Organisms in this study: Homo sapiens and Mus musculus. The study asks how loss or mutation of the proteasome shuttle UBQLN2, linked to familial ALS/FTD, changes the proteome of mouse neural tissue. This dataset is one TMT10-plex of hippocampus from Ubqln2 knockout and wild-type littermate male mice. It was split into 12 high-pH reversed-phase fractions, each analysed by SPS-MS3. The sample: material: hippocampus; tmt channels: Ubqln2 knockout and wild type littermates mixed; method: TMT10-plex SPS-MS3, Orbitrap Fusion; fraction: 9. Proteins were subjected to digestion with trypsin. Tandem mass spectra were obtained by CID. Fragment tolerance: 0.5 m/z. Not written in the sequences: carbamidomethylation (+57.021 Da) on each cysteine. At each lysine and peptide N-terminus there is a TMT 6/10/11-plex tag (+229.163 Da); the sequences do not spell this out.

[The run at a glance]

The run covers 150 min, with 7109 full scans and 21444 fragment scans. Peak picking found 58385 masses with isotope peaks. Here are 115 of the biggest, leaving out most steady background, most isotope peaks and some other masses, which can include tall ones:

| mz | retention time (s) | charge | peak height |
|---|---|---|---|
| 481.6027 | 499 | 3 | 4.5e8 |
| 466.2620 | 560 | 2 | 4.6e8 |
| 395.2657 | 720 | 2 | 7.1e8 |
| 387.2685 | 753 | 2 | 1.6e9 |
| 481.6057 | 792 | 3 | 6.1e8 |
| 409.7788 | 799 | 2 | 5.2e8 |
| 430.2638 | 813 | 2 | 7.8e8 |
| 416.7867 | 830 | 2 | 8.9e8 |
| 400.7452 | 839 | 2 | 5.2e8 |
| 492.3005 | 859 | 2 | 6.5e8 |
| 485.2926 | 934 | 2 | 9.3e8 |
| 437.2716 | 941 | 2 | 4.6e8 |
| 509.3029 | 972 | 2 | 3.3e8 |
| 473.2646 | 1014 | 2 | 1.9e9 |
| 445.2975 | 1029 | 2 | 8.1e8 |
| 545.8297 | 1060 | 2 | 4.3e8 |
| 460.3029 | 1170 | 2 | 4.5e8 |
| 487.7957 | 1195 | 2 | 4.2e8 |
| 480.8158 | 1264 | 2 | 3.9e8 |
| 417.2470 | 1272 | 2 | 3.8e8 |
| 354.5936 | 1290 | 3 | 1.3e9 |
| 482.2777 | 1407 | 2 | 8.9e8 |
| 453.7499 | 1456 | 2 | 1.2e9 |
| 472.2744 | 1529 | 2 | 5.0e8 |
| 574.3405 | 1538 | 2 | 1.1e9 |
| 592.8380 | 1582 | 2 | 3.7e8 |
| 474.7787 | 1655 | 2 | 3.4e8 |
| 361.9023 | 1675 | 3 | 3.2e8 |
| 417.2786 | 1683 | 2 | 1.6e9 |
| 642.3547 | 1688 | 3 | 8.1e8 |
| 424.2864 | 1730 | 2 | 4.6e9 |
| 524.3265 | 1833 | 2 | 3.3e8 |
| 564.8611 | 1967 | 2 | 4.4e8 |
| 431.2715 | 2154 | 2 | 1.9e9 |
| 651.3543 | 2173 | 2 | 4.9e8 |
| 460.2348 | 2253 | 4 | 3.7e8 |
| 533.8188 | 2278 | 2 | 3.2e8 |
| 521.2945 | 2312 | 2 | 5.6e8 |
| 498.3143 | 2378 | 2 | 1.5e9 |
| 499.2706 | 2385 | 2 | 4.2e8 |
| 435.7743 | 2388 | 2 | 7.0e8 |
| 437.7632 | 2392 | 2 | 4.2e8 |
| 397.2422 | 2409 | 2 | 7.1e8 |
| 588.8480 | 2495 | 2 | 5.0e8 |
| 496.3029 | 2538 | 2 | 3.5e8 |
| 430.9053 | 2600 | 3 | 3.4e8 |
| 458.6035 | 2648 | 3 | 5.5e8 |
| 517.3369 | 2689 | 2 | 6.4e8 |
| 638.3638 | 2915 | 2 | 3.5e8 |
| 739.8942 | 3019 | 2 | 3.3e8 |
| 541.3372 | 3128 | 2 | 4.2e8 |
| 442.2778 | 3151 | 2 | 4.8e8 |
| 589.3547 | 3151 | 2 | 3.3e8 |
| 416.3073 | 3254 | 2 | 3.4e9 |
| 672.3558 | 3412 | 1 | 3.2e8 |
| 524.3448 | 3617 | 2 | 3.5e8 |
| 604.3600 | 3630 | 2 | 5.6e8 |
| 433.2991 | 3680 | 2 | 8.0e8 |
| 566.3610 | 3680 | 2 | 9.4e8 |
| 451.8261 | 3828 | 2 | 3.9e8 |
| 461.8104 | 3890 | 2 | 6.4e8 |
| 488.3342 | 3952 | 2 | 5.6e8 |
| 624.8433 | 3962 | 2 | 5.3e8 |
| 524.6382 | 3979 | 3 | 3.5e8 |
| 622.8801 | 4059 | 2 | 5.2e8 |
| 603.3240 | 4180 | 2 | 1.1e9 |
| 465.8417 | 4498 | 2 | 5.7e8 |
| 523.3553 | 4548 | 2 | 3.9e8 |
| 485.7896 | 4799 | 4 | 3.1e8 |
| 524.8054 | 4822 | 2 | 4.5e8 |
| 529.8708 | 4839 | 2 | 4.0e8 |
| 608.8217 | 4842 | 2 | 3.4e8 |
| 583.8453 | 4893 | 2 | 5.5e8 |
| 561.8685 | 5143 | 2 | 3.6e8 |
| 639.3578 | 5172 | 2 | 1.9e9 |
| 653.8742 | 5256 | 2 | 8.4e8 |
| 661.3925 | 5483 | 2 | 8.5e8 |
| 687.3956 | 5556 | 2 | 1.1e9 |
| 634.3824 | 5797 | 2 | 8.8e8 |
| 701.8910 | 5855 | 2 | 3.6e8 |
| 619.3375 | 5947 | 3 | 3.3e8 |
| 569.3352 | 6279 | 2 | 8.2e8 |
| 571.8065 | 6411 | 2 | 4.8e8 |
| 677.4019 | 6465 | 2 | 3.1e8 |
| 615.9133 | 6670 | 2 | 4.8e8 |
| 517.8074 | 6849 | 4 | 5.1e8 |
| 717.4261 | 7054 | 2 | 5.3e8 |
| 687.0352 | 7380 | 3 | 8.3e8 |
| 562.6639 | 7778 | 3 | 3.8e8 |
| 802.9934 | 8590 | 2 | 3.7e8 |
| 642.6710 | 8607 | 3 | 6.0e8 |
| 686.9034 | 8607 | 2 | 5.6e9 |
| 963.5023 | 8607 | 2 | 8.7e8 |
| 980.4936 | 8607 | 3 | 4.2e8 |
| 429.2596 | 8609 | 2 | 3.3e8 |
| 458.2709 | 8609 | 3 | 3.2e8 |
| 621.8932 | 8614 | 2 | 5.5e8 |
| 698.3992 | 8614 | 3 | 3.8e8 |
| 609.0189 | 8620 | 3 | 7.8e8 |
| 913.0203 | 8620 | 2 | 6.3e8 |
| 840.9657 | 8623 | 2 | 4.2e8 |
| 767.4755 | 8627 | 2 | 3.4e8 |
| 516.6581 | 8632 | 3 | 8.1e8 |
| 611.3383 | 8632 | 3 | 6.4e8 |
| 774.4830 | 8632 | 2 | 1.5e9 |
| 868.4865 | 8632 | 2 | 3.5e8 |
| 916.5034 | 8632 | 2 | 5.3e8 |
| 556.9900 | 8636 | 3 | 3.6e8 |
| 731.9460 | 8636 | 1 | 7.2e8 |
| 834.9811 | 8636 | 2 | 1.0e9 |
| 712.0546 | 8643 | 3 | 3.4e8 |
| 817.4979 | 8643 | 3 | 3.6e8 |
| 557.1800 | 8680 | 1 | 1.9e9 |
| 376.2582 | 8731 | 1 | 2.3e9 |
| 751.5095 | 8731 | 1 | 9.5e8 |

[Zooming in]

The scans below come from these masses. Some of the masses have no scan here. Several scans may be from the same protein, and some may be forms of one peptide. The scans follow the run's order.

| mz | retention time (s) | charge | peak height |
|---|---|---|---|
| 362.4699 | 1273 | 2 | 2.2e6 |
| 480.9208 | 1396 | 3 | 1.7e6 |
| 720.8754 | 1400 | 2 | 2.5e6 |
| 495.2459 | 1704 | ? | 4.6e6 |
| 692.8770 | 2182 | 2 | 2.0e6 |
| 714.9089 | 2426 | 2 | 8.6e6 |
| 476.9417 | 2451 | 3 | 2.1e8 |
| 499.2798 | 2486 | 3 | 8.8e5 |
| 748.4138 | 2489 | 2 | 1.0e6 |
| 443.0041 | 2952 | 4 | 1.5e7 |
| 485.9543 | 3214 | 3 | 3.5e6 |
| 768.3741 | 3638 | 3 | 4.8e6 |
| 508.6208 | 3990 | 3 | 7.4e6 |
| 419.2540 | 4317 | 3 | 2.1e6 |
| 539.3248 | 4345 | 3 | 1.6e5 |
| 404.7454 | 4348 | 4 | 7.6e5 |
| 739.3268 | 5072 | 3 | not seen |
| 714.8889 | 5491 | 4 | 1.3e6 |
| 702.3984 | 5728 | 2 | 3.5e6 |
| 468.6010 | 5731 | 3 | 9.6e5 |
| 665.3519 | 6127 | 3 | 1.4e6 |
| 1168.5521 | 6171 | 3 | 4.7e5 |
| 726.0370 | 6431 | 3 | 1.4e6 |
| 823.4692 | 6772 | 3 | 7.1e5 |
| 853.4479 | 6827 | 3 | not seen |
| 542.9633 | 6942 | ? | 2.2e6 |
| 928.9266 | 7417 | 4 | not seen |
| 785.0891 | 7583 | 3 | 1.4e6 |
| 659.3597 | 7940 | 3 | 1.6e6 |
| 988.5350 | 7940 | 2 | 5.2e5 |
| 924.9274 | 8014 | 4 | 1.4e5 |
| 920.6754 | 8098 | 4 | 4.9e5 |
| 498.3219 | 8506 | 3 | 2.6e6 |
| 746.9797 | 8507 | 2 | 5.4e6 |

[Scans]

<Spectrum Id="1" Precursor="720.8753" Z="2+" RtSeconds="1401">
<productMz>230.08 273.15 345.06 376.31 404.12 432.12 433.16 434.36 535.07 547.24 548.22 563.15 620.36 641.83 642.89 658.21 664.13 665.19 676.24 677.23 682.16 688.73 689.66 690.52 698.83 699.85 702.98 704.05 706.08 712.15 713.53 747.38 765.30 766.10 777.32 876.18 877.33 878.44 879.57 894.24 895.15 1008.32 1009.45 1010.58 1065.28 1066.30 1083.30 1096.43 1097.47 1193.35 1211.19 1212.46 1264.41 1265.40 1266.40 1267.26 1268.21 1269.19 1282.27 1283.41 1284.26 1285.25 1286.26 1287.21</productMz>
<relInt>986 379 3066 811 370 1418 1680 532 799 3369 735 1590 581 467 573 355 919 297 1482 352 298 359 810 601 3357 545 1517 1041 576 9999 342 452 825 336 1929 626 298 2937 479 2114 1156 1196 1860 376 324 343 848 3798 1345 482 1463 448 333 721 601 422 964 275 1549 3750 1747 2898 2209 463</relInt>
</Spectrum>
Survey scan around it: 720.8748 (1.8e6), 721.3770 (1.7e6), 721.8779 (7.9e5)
Candidate peptides:
1. DSMTTENGK (very strong)
From: Adenylate cyclase type 2 (Adcy2, Q80TL1)
Explained peaks: parent-18^2 at 712.15, y8 at 1096.43, y3 at 547.24, b1 at 345.06, y6 at 878.44, b6 at 894.24, y5 at 777.32, y7 at 1009.45, y2 at 433.16, b3 at 563.15, y4 at 676.24, b2 at 432.12, y8 isotope at 1097.47, b7 at 1008.32, b6 isotope at 895.15, b4 at 664.13, b5 at 765.30, y1 at 376.31, a3 at 535.07, y3 isotope at 548.22, y6 isotope at 879.57, b5-18 at 747.38, y7 isotope at 1010.58, a2 at 404.12, y4-18 at 658.21, y4 isotope at 677.23, b5 isotope at 766.10, b8 at 1065.28, b4 isotope at 665.19

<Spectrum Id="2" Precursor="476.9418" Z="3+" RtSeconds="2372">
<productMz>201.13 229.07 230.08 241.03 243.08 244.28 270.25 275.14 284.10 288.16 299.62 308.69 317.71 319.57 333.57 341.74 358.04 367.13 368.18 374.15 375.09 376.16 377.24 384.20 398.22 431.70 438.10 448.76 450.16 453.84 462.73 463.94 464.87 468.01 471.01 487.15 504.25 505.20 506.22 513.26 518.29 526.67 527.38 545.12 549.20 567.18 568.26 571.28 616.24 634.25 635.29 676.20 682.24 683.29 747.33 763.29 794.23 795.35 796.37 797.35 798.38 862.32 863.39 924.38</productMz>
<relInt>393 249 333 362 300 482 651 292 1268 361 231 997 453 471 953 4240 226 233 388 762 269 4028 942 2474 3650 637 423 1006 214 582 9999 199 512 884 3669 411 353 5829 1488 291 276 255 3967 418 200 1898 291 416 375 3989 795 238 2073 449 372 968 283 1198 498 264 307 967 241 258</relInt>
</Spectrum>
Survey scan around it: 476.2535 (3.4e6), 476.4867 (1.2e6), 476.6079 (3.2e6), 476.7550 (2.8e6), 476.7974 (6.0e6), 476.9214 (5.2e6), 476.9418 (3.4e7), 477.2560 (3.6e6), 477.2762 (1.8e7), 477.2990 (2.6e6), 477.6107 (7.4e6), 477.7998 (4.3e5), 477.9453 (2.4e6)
Candidate peptides:
1. HTVDIEEK (very strong)
From: Septin-5 (Septin5, Q9Z2Q6)
Explained peaks: b6^2 at 462.73, y2 at 505.20, b4^2 at 341.74, y1 at 376.16, y3 at 634.25, b7^2 at 527.38, parent-18^3 at 471.01, b5^2 at 398.22, b4 at 682.24, b3 at 567.18, y2 isotope at 506.22, b3^2 at 284.10, b5 at 795.35, y5 at 862.32, y1 isotope at 377.24, y3 isotope at 635.29, y4^2 at 374.15, y5^2 at 431.70, b5 isotope at 796.37, b4 isotope at 683.29, y2-18 at 487.15, y3-18 at 616.24, y4 at 747.33, b3 isotope at 568.26, b6 at 924.38, y5 isotope at 863.39, b1 at 367.13, b2-18 at 450.16, b3-18 at 549.20

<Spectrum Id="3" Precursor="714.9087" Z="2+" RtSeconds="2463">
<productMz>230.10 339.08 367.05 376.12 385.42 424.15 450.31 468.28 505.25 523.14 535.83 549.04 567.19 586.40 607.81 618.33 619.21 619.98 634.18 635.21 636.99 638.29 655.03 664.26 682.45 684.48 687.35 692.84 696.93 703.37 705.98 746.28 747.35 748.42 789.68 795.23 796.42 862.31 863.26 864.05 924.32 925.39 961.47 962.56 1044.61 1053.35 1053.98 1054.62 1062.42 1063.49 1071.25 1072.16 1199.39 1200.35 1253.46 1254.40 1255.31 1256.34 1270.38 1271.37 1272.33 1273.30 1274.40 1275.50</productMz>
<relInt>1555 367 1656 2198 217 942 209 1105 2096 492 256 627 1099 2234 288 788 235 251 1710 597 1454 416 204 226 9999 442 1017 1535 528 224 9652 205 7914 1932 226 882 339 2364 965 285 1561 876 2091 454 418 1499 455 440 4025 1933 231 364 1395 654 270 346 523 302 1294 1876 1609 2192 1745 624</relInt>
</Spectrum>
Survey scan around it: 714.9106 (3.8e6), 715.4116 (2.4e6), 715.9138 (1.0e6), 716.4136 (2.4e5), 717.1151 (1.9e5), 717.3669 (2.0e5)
Same neutral mass as scan 2, at another charge, but 2 min later. The peaks in common include scan 2's b3, b5, b6, y1, y2, y3, y4 and y5.
Candidate peptides:
1. HTVDIEEK (very strong)
From: Septin-5 (Septin5, Q9Z2Q6)
Explained peaks: parent-18^2 at 705.98, y4 at 747.35, y7 at 1062.42, y5 at 862.31, y1 at 376.12, y2 at 505.25, y6 at 961.47, y7 isotope at 1063.49, y4 isotope at 748.42, y3 at 634.18, b1 at 367.05, b6 at 924.32, b7 at 1053.35, b2 at 468.28, b3 at 567.19, y5 isotope at 863.26, b5 at 795.23, b6 isotope at 925.39, b3-18 at 549.04, y3 isotope at 635.21, y6 isotope at 962.56, a1 at 339.08, b5 isotope at 796.42, b4-18 at 664.26

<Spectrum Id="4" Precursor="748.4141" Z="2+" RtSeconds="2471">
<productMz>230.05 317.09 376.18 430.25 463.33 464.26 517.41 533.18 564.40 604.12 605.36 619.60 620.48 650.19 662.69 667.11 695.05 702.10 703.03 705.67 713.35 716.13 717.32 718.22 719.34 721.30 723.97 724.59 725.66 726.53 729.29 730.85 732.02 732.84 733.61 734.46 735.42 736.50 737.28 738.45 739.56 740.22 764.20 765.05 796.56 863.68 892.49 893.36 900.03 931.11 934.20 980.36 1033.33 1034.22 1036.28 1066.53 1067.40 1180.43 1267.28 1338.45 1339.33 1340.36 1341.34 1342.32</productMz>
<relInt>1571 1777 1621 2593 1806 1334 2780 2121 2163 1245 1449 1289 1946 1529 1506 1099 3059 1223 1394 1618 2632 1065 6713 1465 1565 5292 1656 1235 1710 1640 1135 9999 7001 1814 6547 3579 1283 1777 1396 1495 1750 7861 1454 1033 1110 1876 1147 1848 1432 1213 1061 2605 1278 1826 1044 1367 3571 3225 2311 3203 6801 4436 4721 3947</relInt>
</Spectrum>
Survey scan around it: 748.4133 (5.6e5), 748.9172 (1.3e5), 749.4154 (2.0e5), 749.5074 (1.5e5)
Candidate peptides:
1. SLSSCPATSK (strong)
From: Unconventional myosin-VI (Myo6, V9GX76)
Explained peaks: parent-17^2 at 740.22, b3 at 517.41, b2 at 430.25, y3 at 564.40, y2 at 463.33, b1 at 317.09, parent-18^2 at 739.56, y1 at 376.18, b5 at 764.20, y8 at 1066.53, b8 at 1033.33, b4 at 604.12, y6 at 892.49

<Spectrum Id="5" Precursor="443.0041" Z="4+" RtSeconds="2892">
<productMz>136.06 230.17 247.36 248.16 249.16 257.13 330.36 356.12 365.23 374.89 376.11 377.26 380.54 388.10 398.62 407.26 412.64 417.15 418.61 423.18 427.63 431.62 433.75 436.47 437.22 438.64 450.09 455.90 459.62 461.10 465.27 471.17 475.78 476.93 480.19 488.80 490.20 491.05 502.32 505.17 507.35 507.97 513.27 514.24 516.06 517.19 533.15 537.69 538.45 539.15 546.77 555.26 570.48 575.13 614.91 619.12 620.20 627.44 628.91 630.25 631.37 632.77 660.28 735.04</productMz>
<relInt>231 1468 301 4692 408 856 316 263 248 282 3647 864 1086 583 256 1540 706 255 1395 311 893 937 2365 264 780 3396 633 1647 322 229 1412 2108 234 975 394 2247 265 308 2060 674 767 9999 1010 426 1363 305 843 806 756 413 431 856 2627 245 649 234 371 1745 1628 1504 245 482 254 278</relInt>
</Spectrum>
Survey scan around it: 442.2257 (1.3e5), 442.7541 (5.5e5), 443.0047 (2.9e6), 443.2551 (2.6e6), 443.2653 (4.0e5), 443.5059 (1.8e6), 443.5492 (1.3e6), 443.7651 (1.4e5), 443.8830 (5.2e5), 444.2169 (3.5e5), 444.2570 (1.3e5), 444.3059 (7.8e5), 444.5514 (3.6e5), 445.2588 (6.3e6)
Candidate peptides: unidentified

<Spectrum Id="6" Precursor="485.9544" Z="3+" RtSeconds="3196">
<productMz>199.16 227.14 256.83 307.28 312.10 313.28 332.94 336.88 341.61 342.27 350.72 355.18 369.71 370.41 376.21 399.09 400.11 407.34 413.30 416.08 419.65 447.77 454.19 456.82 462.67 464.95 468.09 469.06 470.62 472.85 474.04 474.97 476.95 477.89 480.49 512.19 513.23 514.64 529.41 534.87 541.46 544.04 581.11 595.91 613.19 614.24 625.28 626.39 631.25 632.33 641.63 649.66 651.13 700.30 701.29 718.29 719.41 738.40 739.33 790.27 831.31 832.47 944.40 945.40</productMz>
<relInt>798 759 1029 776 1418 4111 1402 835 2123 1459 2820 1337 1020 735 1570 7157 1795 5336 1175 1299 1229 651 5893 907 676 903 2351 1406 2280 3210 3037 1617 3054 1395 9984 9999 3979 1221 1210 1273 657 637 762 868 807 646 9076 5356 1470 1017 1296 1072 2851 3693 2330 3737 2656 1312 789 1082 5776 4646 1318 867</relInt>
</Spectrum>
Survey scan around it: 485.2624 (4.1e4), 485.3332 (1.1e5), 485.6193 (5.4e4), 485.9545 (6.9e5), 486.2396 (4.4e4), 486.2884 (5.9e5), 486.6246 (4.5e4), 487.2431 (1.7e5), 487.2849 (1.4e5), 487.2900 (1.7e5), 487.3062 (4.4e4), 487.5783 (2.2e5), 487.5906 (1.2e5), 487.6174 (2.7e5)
Candidate peptides:
1. VTNSSIIISHR (very strong)
From: F-box only protein 6 (Fbxo6, Q9QZN4)
Explained peaks: y4 at 512.19, y5 at 625.28, y3 at 399.09, b6 at 831.31, b6-18^2 at 407.34, y5^2 at 313.28, y4 isotope at 513.23, b5 at 718.29, b5-18 at 700.30, b7^2 at 472.85, b5-18^2 at 350.72, y3 isotope at 400.11, b4 at 631.25, y2 at 312.10, b7 at 944.40, y6 at 738.40, b6^2 at 416.08, b10^2 at 641.63, b8^2 at 529.41, y7^2 at 413.30, y6^2 at 369.71, y8^2 at 456.82, b7 isotope at 945.40, b4-18 at 613.19, y6 isotope at 739.33, y8-18^2 at 447.77

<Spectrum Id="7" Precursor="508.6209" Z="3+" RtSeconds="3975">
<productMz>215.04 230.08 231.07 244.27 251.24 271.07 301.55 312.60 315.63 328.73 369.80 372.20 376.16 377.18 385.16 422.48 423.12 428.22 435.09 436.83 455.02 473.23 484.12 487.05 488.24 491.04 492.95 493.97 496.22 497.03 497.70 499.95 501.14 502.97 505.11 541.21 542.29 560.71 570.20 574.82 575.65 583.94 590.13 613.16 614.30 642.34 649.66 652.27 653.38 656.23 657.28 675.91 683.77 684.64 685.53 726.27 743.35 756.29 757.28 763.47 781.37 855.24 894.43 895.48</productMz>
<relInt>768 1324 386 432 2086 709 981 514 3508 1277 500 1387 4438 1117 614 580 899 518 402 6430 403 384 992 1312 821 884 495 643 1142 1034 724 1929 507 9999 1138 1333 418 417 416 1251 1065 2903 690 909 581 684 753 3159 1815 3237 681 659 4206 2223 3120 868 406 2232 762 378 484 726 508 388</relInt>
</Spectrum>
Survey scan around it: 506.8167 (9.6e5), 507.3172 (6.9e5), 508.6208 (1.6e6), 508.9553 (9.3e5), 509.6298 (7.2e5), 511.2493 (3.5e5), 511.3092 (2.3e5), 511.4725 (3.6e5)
Candidate peptides:
1. RDELEFEK (very strong)
From: Fasciculation and elongation protein zeta-1 (Fez1, Q8K0X8) (or a close relative)
Explained peaks: b5^2 at 436.83, y1 at 376.16, b3^2 at 315.63, y3 at 652.27, b2^2 at 251.24, b4^2 at 372.20, b7^2 at 574.82, y2 at 505.11, y1 isotope at 377.18, b2-17 at 484.12, b3-17 at 613.16, y5 at 894.43, y4 at 781.37, b4 at 743.35, a2 at 473.23

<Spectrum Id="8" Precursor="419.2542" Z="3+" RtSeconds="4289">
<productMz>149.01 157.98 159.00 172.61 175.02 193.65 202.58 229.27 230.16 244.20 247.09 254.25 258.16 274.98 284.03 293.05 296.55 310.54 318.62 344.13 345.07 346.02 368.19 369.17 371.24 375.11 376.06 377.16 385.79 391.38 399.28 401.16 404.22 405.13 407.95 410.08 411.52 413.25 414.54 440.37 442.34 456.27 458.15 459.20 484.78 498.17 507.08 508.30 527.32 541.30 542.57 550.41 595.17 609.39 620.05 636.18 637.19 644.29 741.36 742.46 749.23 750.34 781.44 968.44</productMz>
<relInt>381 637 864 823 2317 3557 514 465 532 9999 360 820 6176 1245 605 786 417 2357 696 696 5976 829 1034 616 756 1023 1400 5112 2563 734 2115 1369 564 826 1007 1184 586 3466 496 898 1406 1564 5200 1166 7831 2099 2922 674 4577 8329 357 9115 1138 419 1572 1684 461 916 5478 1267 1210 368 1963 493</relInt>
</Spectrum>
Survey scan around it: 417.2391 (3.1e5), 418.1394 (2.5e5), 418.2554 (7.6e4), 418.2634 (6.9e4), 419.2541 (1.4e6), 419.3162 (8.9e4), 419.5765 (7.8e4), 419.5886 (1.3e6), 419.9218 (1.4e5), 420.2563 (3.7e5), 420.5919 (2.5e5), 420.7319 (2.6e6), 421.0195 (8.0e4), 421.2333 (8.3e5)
Candidate peptides:
1. REPWIGLR (very strong)
From: C-type lectin domain family 2 member L (Clec2l, P0C7M9)
Explained peaks: b7^2 at 541.30, b6^2 at 484.78, b2^2 at 258.16, y3 at 345.07, y6 at 741.36, y4 at 458.15, b1^2 at 193.65, parent-18^3 at 413.25, y1 at 175.02, b2-17 at 498.17, b5^2 at 456.27, y6 isotope at 742.46, y4 isotope at 459.20, b3-17 at 595.17, y5 at 644.29, imm(W) at 159.00, y6^2 at 371.24, y1-17 at 157.98, b6 at 968.44

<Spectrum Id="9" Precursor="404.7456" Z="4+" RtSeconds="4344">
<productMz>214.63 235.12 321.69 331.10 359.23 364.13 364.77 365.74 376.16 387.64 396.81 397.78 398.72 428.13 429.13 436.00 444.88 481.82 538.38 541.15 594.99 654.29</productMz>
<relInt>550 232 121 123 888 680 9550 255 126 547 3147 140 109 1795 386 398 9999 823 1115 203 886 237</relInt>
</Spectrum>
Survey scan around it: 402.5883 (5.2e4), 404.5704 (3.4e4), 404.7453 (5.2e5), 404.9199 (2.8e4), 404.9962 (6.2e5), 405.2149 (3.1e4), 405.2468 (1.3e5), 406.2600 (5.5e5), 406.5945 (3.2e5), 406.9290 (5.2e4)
Candidate peptides:
1. INRDPHLLPGVR (very strong)
From: Metabotropic glutamate receptor 2 (Grm2, Q14BI2)
Explained peaks: y8^2 at 444.88, b4^2 at 364.77, y4 at 428.13, b7^2 at 538.38, b7^3 at 359.23, b8^2 at 594.99, b6^2 at 481.82, y4^2 at 214.63, y6 at 654.29, y5 at 541.15, y3 at 331.10

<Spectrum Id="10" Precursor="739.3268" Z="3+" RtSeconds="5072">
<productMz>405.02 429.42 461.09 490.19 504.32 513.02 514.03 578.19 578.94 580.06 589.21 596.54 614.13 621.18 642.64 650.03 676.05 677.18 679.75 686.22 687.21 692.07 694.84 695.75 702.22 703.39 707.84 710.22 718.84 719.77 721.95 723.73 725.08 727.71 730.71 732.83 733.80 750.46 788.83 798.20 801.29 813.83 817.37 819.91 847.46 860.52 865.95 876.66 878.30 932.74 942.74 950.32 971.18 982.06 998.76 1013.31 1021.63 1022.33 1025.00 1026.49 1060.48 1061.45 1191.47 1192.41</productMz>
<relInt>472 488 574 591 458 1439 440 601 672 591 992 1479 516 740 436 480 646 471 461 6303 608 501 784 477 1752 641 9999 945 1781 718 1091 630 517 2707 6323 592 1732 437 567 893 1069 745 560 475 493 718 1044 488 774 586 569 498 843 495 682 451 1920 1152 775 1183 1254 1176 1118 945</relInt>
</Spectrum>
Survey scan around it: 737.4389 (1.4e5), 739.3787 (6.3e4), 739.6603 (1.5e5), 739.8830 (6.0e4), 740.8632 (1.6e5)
Candidate peptides:
1. PYVLDDQMCDECQGTR (very strong)
From: Cytoplasmic polyadenylation element-binding protein 3 (Cpeb3, Q7TN99)
Explained peaks: b15^2 at 1021.63, b4 at 702.22, b10^2 at 733.80, b8^2 at 596.54, y8^2 at 513.02, b7 at 1060.48, b8 at 1191.47, b3 at 589.21, b8 isotope at 1192.41, b11^2 at 798.20, b14^2 at 971.18, b12^2 at 878.30, y5 at 621.18, b4 isotope at 703.39, b2 at 490.19, y4 at 461.09, b5 at 817.37, y10^2 at 642.64

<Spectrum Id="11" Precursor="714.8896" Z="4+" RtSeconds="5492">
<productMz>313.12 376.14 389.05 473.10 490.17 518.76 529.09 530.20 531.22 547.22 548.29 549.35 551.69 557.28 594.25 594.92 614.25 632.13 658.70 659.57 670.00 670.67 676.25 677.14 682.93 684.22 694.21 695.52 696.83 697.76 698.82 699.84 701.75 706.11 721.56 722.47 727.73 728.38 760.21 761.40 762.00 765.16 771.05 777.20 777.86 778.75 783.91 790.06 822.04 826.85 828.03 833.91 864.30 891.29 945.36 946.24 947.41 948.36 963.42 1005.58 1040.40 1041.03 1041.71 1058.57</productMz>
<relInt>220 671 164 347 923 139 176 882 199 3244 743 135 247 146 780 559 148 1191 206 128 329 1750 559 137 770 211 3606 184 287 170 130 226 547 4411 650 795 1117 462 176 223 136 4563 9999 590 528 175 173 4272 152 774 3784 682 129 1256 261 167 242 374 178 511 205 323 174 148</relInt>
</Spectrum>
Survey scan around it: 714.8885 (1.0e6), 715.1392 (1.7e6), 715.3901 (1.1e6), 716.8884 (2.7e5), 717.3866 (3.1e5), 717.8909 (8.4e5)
Candidate peptides: unidentified

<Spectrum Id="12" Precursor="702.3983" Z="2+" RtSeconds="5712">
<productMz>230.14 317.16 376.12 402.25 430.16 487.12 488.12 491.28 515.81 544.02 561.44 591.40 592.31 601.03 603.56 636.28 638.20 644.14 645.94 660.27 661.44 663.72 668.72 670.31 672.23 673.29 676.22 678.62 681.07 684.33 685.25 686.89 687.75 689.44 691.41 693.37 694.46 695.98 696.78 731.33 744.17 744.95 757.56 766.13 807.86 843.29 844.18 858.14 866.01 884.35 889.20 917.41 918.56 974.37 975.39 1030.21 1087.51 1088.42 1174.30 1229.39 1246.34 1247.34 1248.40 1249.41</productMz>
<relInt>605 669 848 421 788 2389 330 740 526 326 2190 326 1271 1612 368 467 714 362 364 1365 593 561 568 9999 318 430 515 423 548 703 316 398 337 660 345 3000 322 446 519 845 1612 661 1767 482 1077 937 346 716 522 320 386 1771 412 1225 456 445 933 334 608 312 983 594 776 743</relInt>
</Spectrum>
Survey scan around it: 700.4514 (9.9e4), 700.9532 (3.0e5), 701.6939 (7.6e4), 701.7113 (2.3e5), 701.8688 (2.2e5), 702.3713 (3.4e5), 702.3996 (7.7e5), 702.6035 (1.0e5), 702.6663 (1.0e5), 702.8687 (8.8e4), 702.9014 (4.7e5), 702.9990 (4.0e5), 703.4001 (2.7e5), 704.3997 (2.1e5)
Candidate peptides:
1. SIMVAGELGAAR (very strong)
From: Host cell factor 1 (Hcfc1, Q61191)
Explained peaks: parent-18^2 at 693.37, y5 at 487.12, b7 at 917.41, y8 at 744.17, b4 at 660.27, y10 at 974.37, y9 at 843.29, y11 or b9 at 1087.51, b5 at 731.33, b2 at 430.16, b4 isotope at 661.44, y10 isotope at 975.39, y7 at 673.29, a2 at 402.25, b7 isotope at 918.56, y9 isotope at 844.18, y5 isotope at 488.12

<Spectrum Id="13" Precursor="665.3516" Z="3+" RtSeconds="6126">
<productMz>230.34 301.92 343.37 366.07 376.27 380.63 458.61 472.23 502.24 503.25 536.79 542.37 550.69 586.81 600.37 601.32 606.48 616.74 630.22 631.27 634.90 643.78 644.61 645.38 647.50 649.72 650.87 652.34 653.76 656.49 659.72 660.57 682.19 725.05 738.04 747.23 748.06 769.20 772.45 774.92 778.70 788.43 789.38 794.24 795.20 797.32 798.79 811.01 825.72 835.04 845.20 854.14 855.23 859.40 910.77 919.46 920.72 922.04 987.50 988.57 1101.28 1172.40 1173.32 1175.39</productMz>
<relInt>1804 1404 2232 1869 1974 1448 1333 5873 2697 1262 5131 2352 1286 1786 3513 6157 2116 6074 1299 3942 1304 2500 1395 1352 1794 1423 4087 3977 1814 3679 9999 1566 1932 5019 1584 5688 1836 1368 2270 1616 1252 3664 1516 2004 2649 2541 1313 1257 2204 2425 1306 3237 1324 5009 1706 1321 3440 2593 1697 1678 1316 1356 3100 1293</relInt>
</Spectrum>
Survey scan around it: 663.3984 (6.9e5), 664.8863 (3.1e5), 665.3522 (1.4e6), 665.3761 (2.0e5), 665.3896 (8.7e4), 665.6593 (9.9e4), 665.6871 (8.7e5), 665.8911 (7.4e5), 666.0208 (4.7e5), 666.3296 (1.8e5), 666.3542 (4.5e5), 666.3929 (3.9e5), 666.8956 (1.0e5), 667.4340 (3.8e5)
Candidate peptides:
1. DREELAQ(+0.98)QYETILR (very strong)
From: Synaptic vesicle glycoprotein 2A (Sv2a, Q9JIS5)
Explained peaks: b6^2 at 472.23, y12^2 or b10^2 at 747.23, b7^2 at 536.79, y5 at 631.27, b11-18^2 at 788.43, b12^2 at 854.14, y4 at 502.24, b11^2 at 797.32, y13^2 at 825.72, y6 at 794.24, b9^2 at 682.19, b13^2 at 910.77, b3 at 630.22, y13^3 at 550.69

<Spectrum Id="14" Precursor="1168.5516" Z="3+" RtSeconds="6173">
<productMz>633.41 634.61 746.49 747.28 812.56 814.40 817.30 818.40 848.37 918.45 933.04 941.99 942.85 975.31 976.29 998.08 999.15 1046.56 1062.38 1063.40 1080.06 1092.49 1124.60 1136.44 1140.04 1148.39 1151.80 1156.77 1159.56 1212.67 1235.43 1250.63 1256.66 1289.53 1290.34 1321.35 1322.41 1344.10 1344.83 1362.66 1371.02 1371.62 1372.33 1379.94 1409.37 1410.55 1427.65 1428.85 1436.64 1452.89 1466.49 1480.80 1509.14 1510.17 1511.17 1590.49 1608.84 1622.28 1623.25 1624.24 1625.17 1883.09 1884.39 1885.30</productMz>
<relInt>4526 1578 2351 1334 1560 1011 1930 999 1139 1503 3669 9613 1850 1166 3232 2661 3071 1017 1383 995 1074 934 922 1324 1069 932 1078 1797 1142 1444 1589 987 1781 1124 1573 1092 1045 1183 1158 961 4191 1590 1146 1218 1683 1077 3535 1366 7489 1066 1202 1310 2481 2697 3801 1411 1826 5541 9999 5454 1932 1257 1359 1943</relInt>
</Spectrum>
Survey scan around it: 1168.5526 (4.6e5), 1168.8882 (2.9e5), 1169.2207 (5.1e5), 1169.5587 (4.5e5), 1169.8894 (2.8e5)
Candidate peptides:
1. QSGVANEGTDTGYLPASSMSSATSGTALSQEGGR (strong)
From: Rho guanine nucleotide exchange factor 12 (Arhgef12, Q8R4H2)
Explained peaks: b28^2 at 1436.64, y6 at 633.41, b27-18^2 at 1371.02, b28-18^2 at 1427.65, y21^2 at 998.08, y7 at 746.49, y8 at 817.30, y6 isotope at 634.61, y9 at 918.45, b23-18^2 at 1212.67, y11 at 1062.38, b27^2 at 1379.94, b26^2 at 1344.10, b11 at 1289.53, y8 isotope at 818.40, y11 isotope at 1063.40, b20^2 at 1092.49

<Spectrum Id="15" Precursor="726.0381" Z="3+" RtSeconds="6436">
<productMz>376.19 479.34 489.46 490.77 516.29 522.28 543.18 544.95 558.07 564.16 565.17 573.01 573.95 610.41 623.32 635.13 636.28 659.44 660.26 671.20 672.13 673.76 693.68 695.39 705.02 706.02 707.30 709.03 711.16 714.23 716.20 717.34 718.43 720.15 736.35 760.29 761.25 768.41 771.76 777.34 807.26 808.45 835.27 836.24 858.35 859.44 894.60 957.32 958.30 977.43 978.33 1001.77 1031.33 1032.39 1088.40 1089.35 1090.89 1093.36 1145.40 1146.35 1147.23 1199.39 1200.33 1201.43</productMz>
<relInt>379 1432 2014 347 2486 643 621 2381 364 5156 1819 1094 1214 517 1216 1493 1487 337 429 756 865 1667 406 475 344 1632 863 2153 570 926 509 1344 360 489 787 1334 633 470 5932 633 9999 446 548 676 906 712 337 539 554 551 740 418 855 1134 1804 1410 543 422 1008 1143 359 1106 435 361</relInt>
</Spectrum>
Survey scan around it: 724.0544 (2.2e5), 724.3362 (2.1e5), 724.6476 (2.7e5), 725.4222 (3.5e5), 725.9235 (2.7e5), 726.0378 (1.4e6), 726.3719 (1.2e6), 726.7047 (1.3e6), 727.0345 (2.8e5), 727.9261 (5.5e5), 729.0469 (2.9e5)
Candidate peptides:
1. QANVSEVMGPVEAAPEYR (very strong)
From: U4/U6 small nuclear ribonucleoprotein Prp31 (Prpf31, Q8CCF0)
Explained peaks: b14^2 at 807.26, b13^2 at 771.76, y4 at 564.16, y9^2 at 516.29, y4 isotope at 565.17, y10 or b8 at 1088.40, y5 at 635.13, b7^2 at 479.34, b9^2 at 573.01, b9 at 1145.40, b6 at 858.35, y9 at 1031.33, b11^2 at 671.20, b3 at 543.18, b5-18 at 711.16, y7 at 835.27, b7 at 957.32

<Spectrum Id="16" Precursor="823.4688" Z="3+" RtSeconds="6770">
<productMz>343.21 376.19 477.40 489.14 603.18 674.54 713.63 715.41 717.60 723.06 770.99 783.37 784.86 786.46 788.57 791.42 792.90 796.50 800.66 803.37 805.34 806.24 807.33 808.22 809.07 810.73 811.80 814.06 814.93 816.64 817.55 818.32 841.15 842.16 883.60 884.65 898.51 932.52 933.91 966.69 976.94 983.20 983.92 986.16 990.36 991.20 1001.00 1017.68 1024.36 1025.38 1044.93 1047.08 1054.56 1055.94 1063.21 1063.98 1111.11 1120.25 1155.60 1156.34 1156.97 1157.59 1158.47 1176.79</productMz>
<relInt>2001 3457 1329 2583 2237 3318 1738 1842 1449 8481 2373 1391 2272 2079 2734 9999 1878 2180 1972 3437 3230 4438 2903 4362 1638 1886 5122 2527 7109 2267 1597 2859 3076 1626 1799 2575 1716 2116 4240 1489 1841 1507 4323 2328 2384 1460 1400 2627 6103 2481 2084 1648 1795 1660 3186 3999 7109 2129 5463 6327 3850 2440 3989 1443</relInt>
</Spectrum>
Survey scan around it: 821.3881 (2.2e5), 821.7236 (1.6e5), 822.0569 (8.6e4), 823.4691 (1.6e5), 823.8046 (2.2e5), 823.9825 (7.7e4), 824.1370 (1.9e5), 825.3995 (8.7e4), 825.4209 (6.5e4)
Candidate peptides: no reliable match

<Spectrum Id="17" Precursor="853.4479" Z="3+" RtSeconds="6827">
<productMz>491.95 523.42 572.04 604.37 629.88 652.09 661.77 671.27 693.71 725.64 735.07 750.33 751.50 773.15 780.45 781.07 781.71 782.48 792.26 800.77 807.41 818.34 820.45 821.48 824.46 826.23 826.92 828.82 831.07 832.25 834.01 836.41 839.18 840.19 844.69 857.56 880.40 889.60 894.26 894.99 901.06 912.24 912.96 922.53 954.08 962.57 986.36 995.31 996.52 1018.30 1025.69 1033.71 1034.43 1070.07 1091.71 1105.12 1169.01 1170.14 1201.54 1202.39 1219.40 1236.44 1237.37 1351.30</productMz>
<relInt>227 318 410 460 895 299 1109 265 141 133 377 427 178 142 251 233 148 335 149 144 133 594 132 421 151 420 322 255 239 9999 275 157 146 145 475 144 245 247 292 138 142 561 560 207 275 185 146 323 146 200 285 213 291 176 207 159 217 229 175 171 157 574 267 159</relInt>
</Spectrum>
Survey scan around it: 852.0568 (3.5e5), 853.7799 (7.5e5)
Candidate peptides:
1. M(+15.99)DQDKDDQITLEEFK (very strong)
From: Hippocalcin-like protein 4 (Hpcal4, Q8BGZ1)
Explained peaks: b7^2 at 661.77, y8 at 1236.44, y11^2 at 912.24, b4 at 735.07, y6 at 995.31, y3 at 652.09, y5 at 894.26, y8 isotope at 1237.37, b2 at 491.95, b13^2 at 1018.30

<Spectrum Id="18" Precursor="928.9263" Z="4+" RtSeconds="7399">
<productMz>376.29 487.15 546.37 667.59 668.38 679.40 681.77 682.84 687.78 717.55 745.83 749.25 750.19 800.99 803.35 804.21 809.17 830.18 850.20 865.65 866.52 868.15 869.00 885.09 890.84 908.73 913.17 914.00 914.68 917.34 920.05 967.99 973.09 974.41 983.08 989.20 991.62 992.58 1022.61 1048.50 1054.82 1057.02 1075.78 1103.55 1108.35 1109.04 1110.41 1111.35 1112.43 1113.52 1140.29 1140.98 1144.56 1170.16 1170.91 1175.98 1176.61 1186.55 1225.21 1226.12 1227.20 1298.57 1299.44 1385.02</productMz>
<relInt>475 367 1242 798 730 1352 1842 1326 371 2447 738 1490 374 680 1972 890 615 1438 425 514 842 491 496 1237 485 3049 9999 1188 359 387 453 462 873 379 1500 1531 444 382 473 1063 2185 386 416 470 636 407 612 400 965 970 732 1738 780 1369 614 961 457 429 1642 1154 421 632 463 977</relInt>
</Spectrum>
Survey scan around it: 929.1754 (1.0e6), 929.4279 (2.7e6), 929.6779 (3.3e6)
Candidate peptides:
1. QEFDTMEDHAGDYTLLQDQEGDM(+15.99)DHGLK (very strong)
From: Microtubule-associated protein tau (Mapt, P10637)
Explained peaks: y14-18^2 at 913.17, b10^2 at 717.55, y16^2 at 1054.82, b12^2 at 803.35, b9^2 at 681.77, y18^2 at 1140.98, b19-18^2 or b8 at 1225.21, b4 at 749.25, y20^3 at 830.18, b18^2 at 1170.16, y3 at 546.37, b13^2 at 885.09, b16^2 at 1048.50, b22^2 at 1385.02, b17^2 or y17^2 at 1112.43, y19^2 at 1175.98, y15^2 at 973.09, b20^2 at 1298.57, b7 at 1110.41, y1 at 376.29, b5 at 850.20, b7 isotope at 1111.35, b4 isotope at 750.19, y10^2 at 687.78, b2 at 487.15

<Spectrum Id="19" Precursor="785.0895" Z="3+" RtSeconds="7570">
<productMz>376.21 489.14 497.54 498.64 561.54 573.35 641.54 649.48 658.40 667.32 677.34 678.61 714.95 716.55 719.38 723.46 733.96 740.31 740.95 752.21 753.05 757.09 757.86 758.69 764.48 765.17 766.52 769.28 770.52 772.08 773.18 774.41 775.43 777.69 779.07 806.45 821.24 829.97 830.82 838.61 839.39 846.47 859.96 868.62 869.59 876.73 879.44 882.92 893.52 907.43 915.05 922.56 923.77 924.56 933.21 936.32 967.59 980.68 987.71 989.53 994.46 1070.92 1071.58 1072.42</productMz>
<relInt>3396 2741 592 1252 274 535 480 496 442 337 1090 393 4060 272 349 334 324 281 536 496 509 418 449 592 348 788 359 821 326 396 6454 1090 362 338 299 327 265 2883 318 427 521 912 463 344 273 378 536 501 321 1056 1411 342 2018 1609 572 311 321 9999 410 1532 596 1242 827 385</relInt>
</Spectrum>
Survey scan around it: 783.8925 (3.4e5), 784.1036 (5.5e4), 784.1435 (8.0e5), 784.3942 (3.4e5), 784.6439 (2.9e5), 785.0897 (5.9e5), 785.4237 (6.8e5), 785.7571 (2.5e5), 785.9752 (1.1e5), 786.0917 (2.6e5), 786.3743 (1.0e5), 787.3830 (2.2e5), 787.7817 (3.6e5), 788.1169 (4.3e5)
Candidate peptides:
1. QMASQAPAMSTLTESTLK (strong)
From: Nuclear pore complex protein Nup214 (Nup214, Q80U93)
Explained peaks: b17-18^2 at 980.68, b12-18^2 at 714.95, y1 at 376.21, b14-18^2 at 829.97, b2 at 489.14, b16-18^2 or y16-18^2 at 923.77, b17^2 or y17-18^2 at 989.53, y4 at 677.34, y6 at 907.43, b6 at 846.47, y5 at 806.45

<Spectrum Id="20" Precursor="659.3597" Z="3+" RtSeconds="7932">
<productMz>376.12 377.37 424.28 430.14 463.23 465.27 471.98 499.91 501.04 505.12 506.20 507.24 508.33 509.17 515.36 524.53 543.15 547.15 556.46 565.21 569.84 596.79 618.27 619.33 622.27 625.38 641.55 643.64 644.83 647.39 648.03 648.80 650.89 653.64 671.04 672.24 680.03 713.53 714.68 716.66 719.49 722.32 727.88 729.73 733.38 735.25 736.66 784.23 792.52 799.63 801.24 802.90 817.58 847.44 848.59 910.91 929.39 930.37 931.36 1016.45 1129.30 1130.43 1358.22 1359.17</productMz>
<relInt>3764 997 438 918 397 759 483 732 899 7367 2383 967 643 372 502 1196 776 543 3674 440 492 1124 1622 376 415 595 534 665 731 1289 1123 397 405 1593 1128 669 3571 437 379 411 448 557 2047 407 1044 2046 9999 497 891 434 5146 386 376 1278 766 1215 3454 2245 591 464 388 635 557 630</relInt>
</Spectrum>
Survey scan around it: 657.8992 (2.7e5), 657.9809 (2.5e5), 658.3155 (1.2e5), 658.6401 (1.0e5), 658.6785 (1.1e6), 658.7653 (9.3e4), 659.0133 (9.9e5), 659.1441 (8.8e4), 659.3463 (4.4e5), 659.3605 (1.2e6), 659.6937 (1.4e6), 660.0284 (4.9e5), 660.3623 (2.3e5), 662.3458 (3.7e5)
Candidate peptides:
1. LEDGDGISLNDIEK (very strong)
From: CBP80/20-dependent translation initiation factor (Ctif, Q6PEE2)
Explained peaks: b12^2 at 736.66, y2 at 505.12, b13^2 at 801.24, y1 at 376.12, b9-18^2 at 556.46, b11^2 at 680.03, b7 at 929.39, y2 isotope at 506.20, b7 isotope at 930.37, y3 at 618.27, parent-18^3 at 653.64, y5 at 847.44, y7^2 at 524.53, y4 at 733.38, y5 isotope at 848.59, b7^2 at 465.27, b8 at 1016.45, b9^2 at 565.21, y5^2 at 424.28, b10^2 at 622.27, y3 isotope at 619.33

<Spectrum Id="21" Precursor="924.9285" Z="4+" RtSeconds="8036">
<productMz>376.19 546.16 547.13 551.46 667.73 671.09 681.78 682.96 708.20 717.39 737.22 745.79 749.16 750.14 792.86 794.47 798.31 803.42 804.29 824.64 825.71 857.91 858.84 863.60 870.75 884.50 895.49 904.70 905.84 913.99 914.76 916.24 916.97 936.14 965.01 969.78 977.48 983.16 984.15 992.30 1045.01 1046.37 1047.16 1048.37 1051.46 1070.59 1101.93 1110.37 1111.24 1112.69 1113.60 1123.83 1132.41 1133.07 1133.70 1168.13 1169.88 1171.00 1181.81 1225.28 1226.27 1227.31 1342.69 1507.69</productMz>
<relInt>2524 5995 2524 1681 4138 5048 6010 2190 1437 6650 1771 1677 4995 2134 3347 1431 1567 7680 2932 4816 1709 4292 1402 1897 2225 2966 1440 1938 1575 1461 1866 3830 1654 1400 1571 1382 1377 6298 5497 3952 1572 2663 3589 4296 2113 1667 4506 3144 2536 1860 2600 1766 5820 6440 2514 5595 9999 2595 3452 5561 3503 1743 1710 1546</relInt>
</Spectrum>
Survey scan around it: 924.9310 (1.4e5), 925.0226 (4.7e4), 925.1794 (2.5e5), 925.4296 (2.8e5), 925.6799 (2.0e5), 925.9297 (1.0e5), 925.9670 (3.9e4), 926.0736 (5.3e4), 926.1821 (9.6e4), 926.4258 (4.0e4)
Relative to scan 18, the neutral mass is about 15.99 Da lighter. The peaks in common include that scan's b7, b9^2, b10^2, b12^2, b16^2, b18^2, y1 and y3. Shifted by that mass, divided by the ion's charge: that scan's y15^2 to 965.01, y16^2 to 1046.37, y19^2 to 1168.13, y20^3 to 824.64.
Candidate peptides:
1. QEFDTMEDHAGDYTLLQDQEGDMDHGLK (very strong)
From: Microtubule-associated protein tau (Mapt, P10637)
Explained peaks: b18^2 at 1169.88, b12^2 at 803.42, b10^2 at 717.39, b9^2 at 681.78, y3 at 546.16, y18^2 at 1132.41, y19^2 at 1168.13, b8 at 1225.28, b4 at 749.16, y20^3 at 824.64, b16^2 at 1048.37, y13^2 at 857.91, b15^2 at 992.30, b8 isotope at 1226.27, b7 at 1110.37, y16^2 at 1046.37, b7 isotope at 1111.24, y1 at 376.19, y3 isotope at 547.13, b4 isotope at 750.14, y14^2 at 914.76, b17^2 at 1112.69, y8^2 at 551.46, b11^2 at 745.79, y15^2 at 965.01, y5 at 798.31, b24^2 at 1507.69

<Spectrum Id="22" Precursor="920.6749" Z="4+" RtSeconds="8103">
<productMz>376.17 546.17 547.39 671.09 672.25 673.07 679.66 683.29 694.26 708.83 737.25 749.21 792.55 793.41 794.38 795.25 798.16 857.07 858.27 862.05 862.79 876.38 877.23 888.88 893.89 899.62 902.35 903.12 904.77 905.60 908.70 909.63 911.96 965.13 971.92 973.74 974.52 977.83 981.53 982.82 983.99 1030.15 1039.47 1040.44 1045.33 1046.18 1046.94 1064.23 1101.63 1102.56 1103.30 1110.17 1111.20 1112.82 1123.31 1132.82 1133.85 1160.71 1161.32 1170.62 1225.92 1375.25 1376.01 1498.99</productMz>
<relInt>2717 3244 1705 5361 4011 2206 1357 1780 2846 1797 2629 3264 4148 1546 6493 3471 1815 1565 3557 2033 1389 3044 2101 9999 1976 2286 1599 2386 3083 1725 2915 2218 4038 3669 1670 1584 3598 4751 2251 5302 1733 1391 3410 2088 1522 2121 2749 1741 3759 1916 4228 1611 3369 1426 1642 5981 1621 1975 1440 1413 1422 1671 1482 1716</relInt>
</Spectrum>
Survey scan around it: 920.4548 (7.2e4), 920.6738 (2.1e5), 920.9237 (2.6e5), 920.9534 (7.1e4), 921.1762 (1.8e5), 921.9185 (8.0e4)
Candidate peptides: no confident match

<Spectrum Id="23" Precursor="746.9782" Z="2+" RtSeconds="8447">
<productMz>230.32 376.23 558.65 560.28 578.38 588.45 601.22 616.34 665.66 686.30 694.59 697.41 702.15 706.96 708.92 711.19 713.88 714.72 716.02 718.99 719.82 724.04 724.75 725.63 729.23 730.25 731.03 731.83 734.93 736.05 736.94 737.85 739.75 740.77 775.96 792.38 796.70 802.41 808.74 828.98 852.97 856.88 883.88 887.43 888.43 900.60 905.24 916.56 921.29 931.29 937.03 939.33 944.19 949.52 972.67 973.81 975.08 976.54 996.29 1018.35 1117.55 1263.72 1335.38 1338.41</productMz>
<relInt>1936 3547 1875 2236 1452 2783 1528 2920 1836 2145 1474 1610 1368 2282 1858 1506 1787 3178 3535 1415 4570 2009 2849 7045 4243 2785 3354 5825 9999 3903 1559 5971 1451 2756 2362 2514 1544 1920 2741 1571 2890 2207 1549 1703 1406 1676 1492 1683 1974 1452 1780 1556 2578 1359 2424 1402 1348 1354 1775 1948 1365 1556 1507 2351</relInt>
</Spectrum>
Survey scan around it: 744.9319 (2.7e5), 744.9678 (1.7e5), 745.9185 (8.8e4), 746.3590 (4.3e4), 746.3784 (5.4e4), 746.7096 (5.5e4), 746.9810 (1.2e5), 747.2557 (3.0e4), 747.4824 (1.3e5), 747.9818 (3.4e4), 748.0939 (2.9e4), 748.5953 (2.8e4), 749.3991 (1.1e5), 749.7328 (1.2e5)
Candidate peptides:
1. YQGLTILVK (strong)
From: Glutamate receptor ionotropic, NMDA 1 (Grin1, P35438)
Explained peaks: parent-18^2 at 737.85, y1 at 376.23, y3 at 588.45, b5 at 792.38, y7 at 972.67, b3-18 at 560.28, y5 at 802.41, b6-18 at 887.43, b3 at 578.38, y7 isotope at 973.81, b8 at 1117.55

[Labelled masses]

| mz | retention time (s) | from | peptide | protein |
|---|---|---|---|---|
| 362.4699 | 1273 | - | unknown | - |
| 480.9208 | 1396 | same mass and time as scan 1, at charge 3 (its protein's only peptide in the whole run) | DSMTTENGK | Adcy2 (rests on one peptide) |
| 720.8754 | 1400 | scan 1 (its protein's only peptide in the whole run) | DSMTTENGK | Adcy2 (rests on one peptide) |
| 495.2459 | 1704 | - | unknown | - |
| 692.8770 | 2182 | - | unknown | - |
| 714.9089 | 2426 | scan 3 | HTVDIEEK | Septin5 |
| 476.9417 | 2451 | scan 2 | HTVDIEEK | Septin5 |
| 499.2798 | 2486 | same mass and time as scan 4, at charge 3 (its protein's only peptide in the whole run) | SLSSCPATSK | Myo6 (rests on one peptide) |
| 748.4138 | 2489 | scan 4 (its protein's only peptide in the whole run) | SLSSCPATSK | Myo6 (rests on one peptide) |
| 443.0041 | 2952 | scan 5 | unknown | - |
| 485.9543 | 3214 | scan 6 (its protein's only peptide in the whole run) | VTNSSIIISHR | Fbxo6 (rests on one peptide) |
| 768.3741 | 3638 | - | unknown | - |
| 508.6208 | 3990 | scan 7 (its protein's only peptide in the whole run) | RDELEFEK | Fez1 (or a close relative) (rests on one peptide) |
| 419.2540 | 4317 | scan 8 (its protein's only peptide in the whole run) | REPWIGLR | Clec2l (rests on one peptide) |
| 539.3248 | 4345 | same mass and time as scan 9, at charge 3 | INRDPHLLPGVR | Grm2 |
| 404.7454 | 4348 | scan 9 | INRDPHLLPGVR | Grm2 |
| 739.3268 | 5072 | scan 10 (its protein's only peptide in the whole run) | PYVLDDQMCDECQGTR | Cpeb3 (rests on one peptide) |
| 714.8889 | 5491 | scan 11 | unknown | - |
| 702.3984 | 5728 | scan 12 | SIMVAGELGAAR | Hcfc1 |
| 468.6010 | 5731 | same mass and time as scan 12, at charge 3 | SIMVAGELGAAR | Hcfc1 |
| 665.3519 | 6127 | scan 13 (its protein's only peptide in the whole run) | DREELAQ(+0.98)QYETILR | Sv2a (rests on one peptide) |
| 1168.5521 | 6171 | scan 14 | QSGVANEGTDTGYLPASSMSSATSGTALSQEGGR | Arhgef12 |
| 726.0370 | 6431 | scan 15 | QANVSEVMGPVEAAPEYR | Prpf31 |
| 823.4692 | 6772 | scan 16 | unknown | - |
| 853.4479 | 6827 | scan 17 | M(+15.99)DQDKDDQITLEEFK | Hpcal4 |
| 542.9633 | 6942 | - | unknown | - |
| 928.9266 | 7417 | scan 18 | QEFDTMEDHAGDYTLLQDQEGDM(+15.99)DHGLK | Mapt |
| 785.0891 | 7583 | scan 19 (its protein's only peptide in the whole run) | QMASQAPAMSTLTESTLK | Nup214 (rests on one peptide) |
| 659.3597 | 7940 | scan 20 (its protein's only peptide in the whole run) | LEDGDGISLNDIEK | Ctif (rests on one peptide) |
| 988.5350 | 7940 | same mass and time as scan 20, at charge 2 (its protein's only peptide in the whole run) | LEDGDGISLNDIEK | Ctif (rests on one peptide) |
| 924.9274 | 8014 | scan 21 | QEFDTMEDHAGDYTLLQDQEGDMDHGLK | Mapt |
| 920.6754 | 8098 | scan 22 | unknown | - |
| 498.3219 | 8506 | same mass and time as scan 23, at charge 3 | YQGLTILVK | Grin1 |
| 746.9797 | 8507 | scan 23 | YQGLTILVK | Grin1 |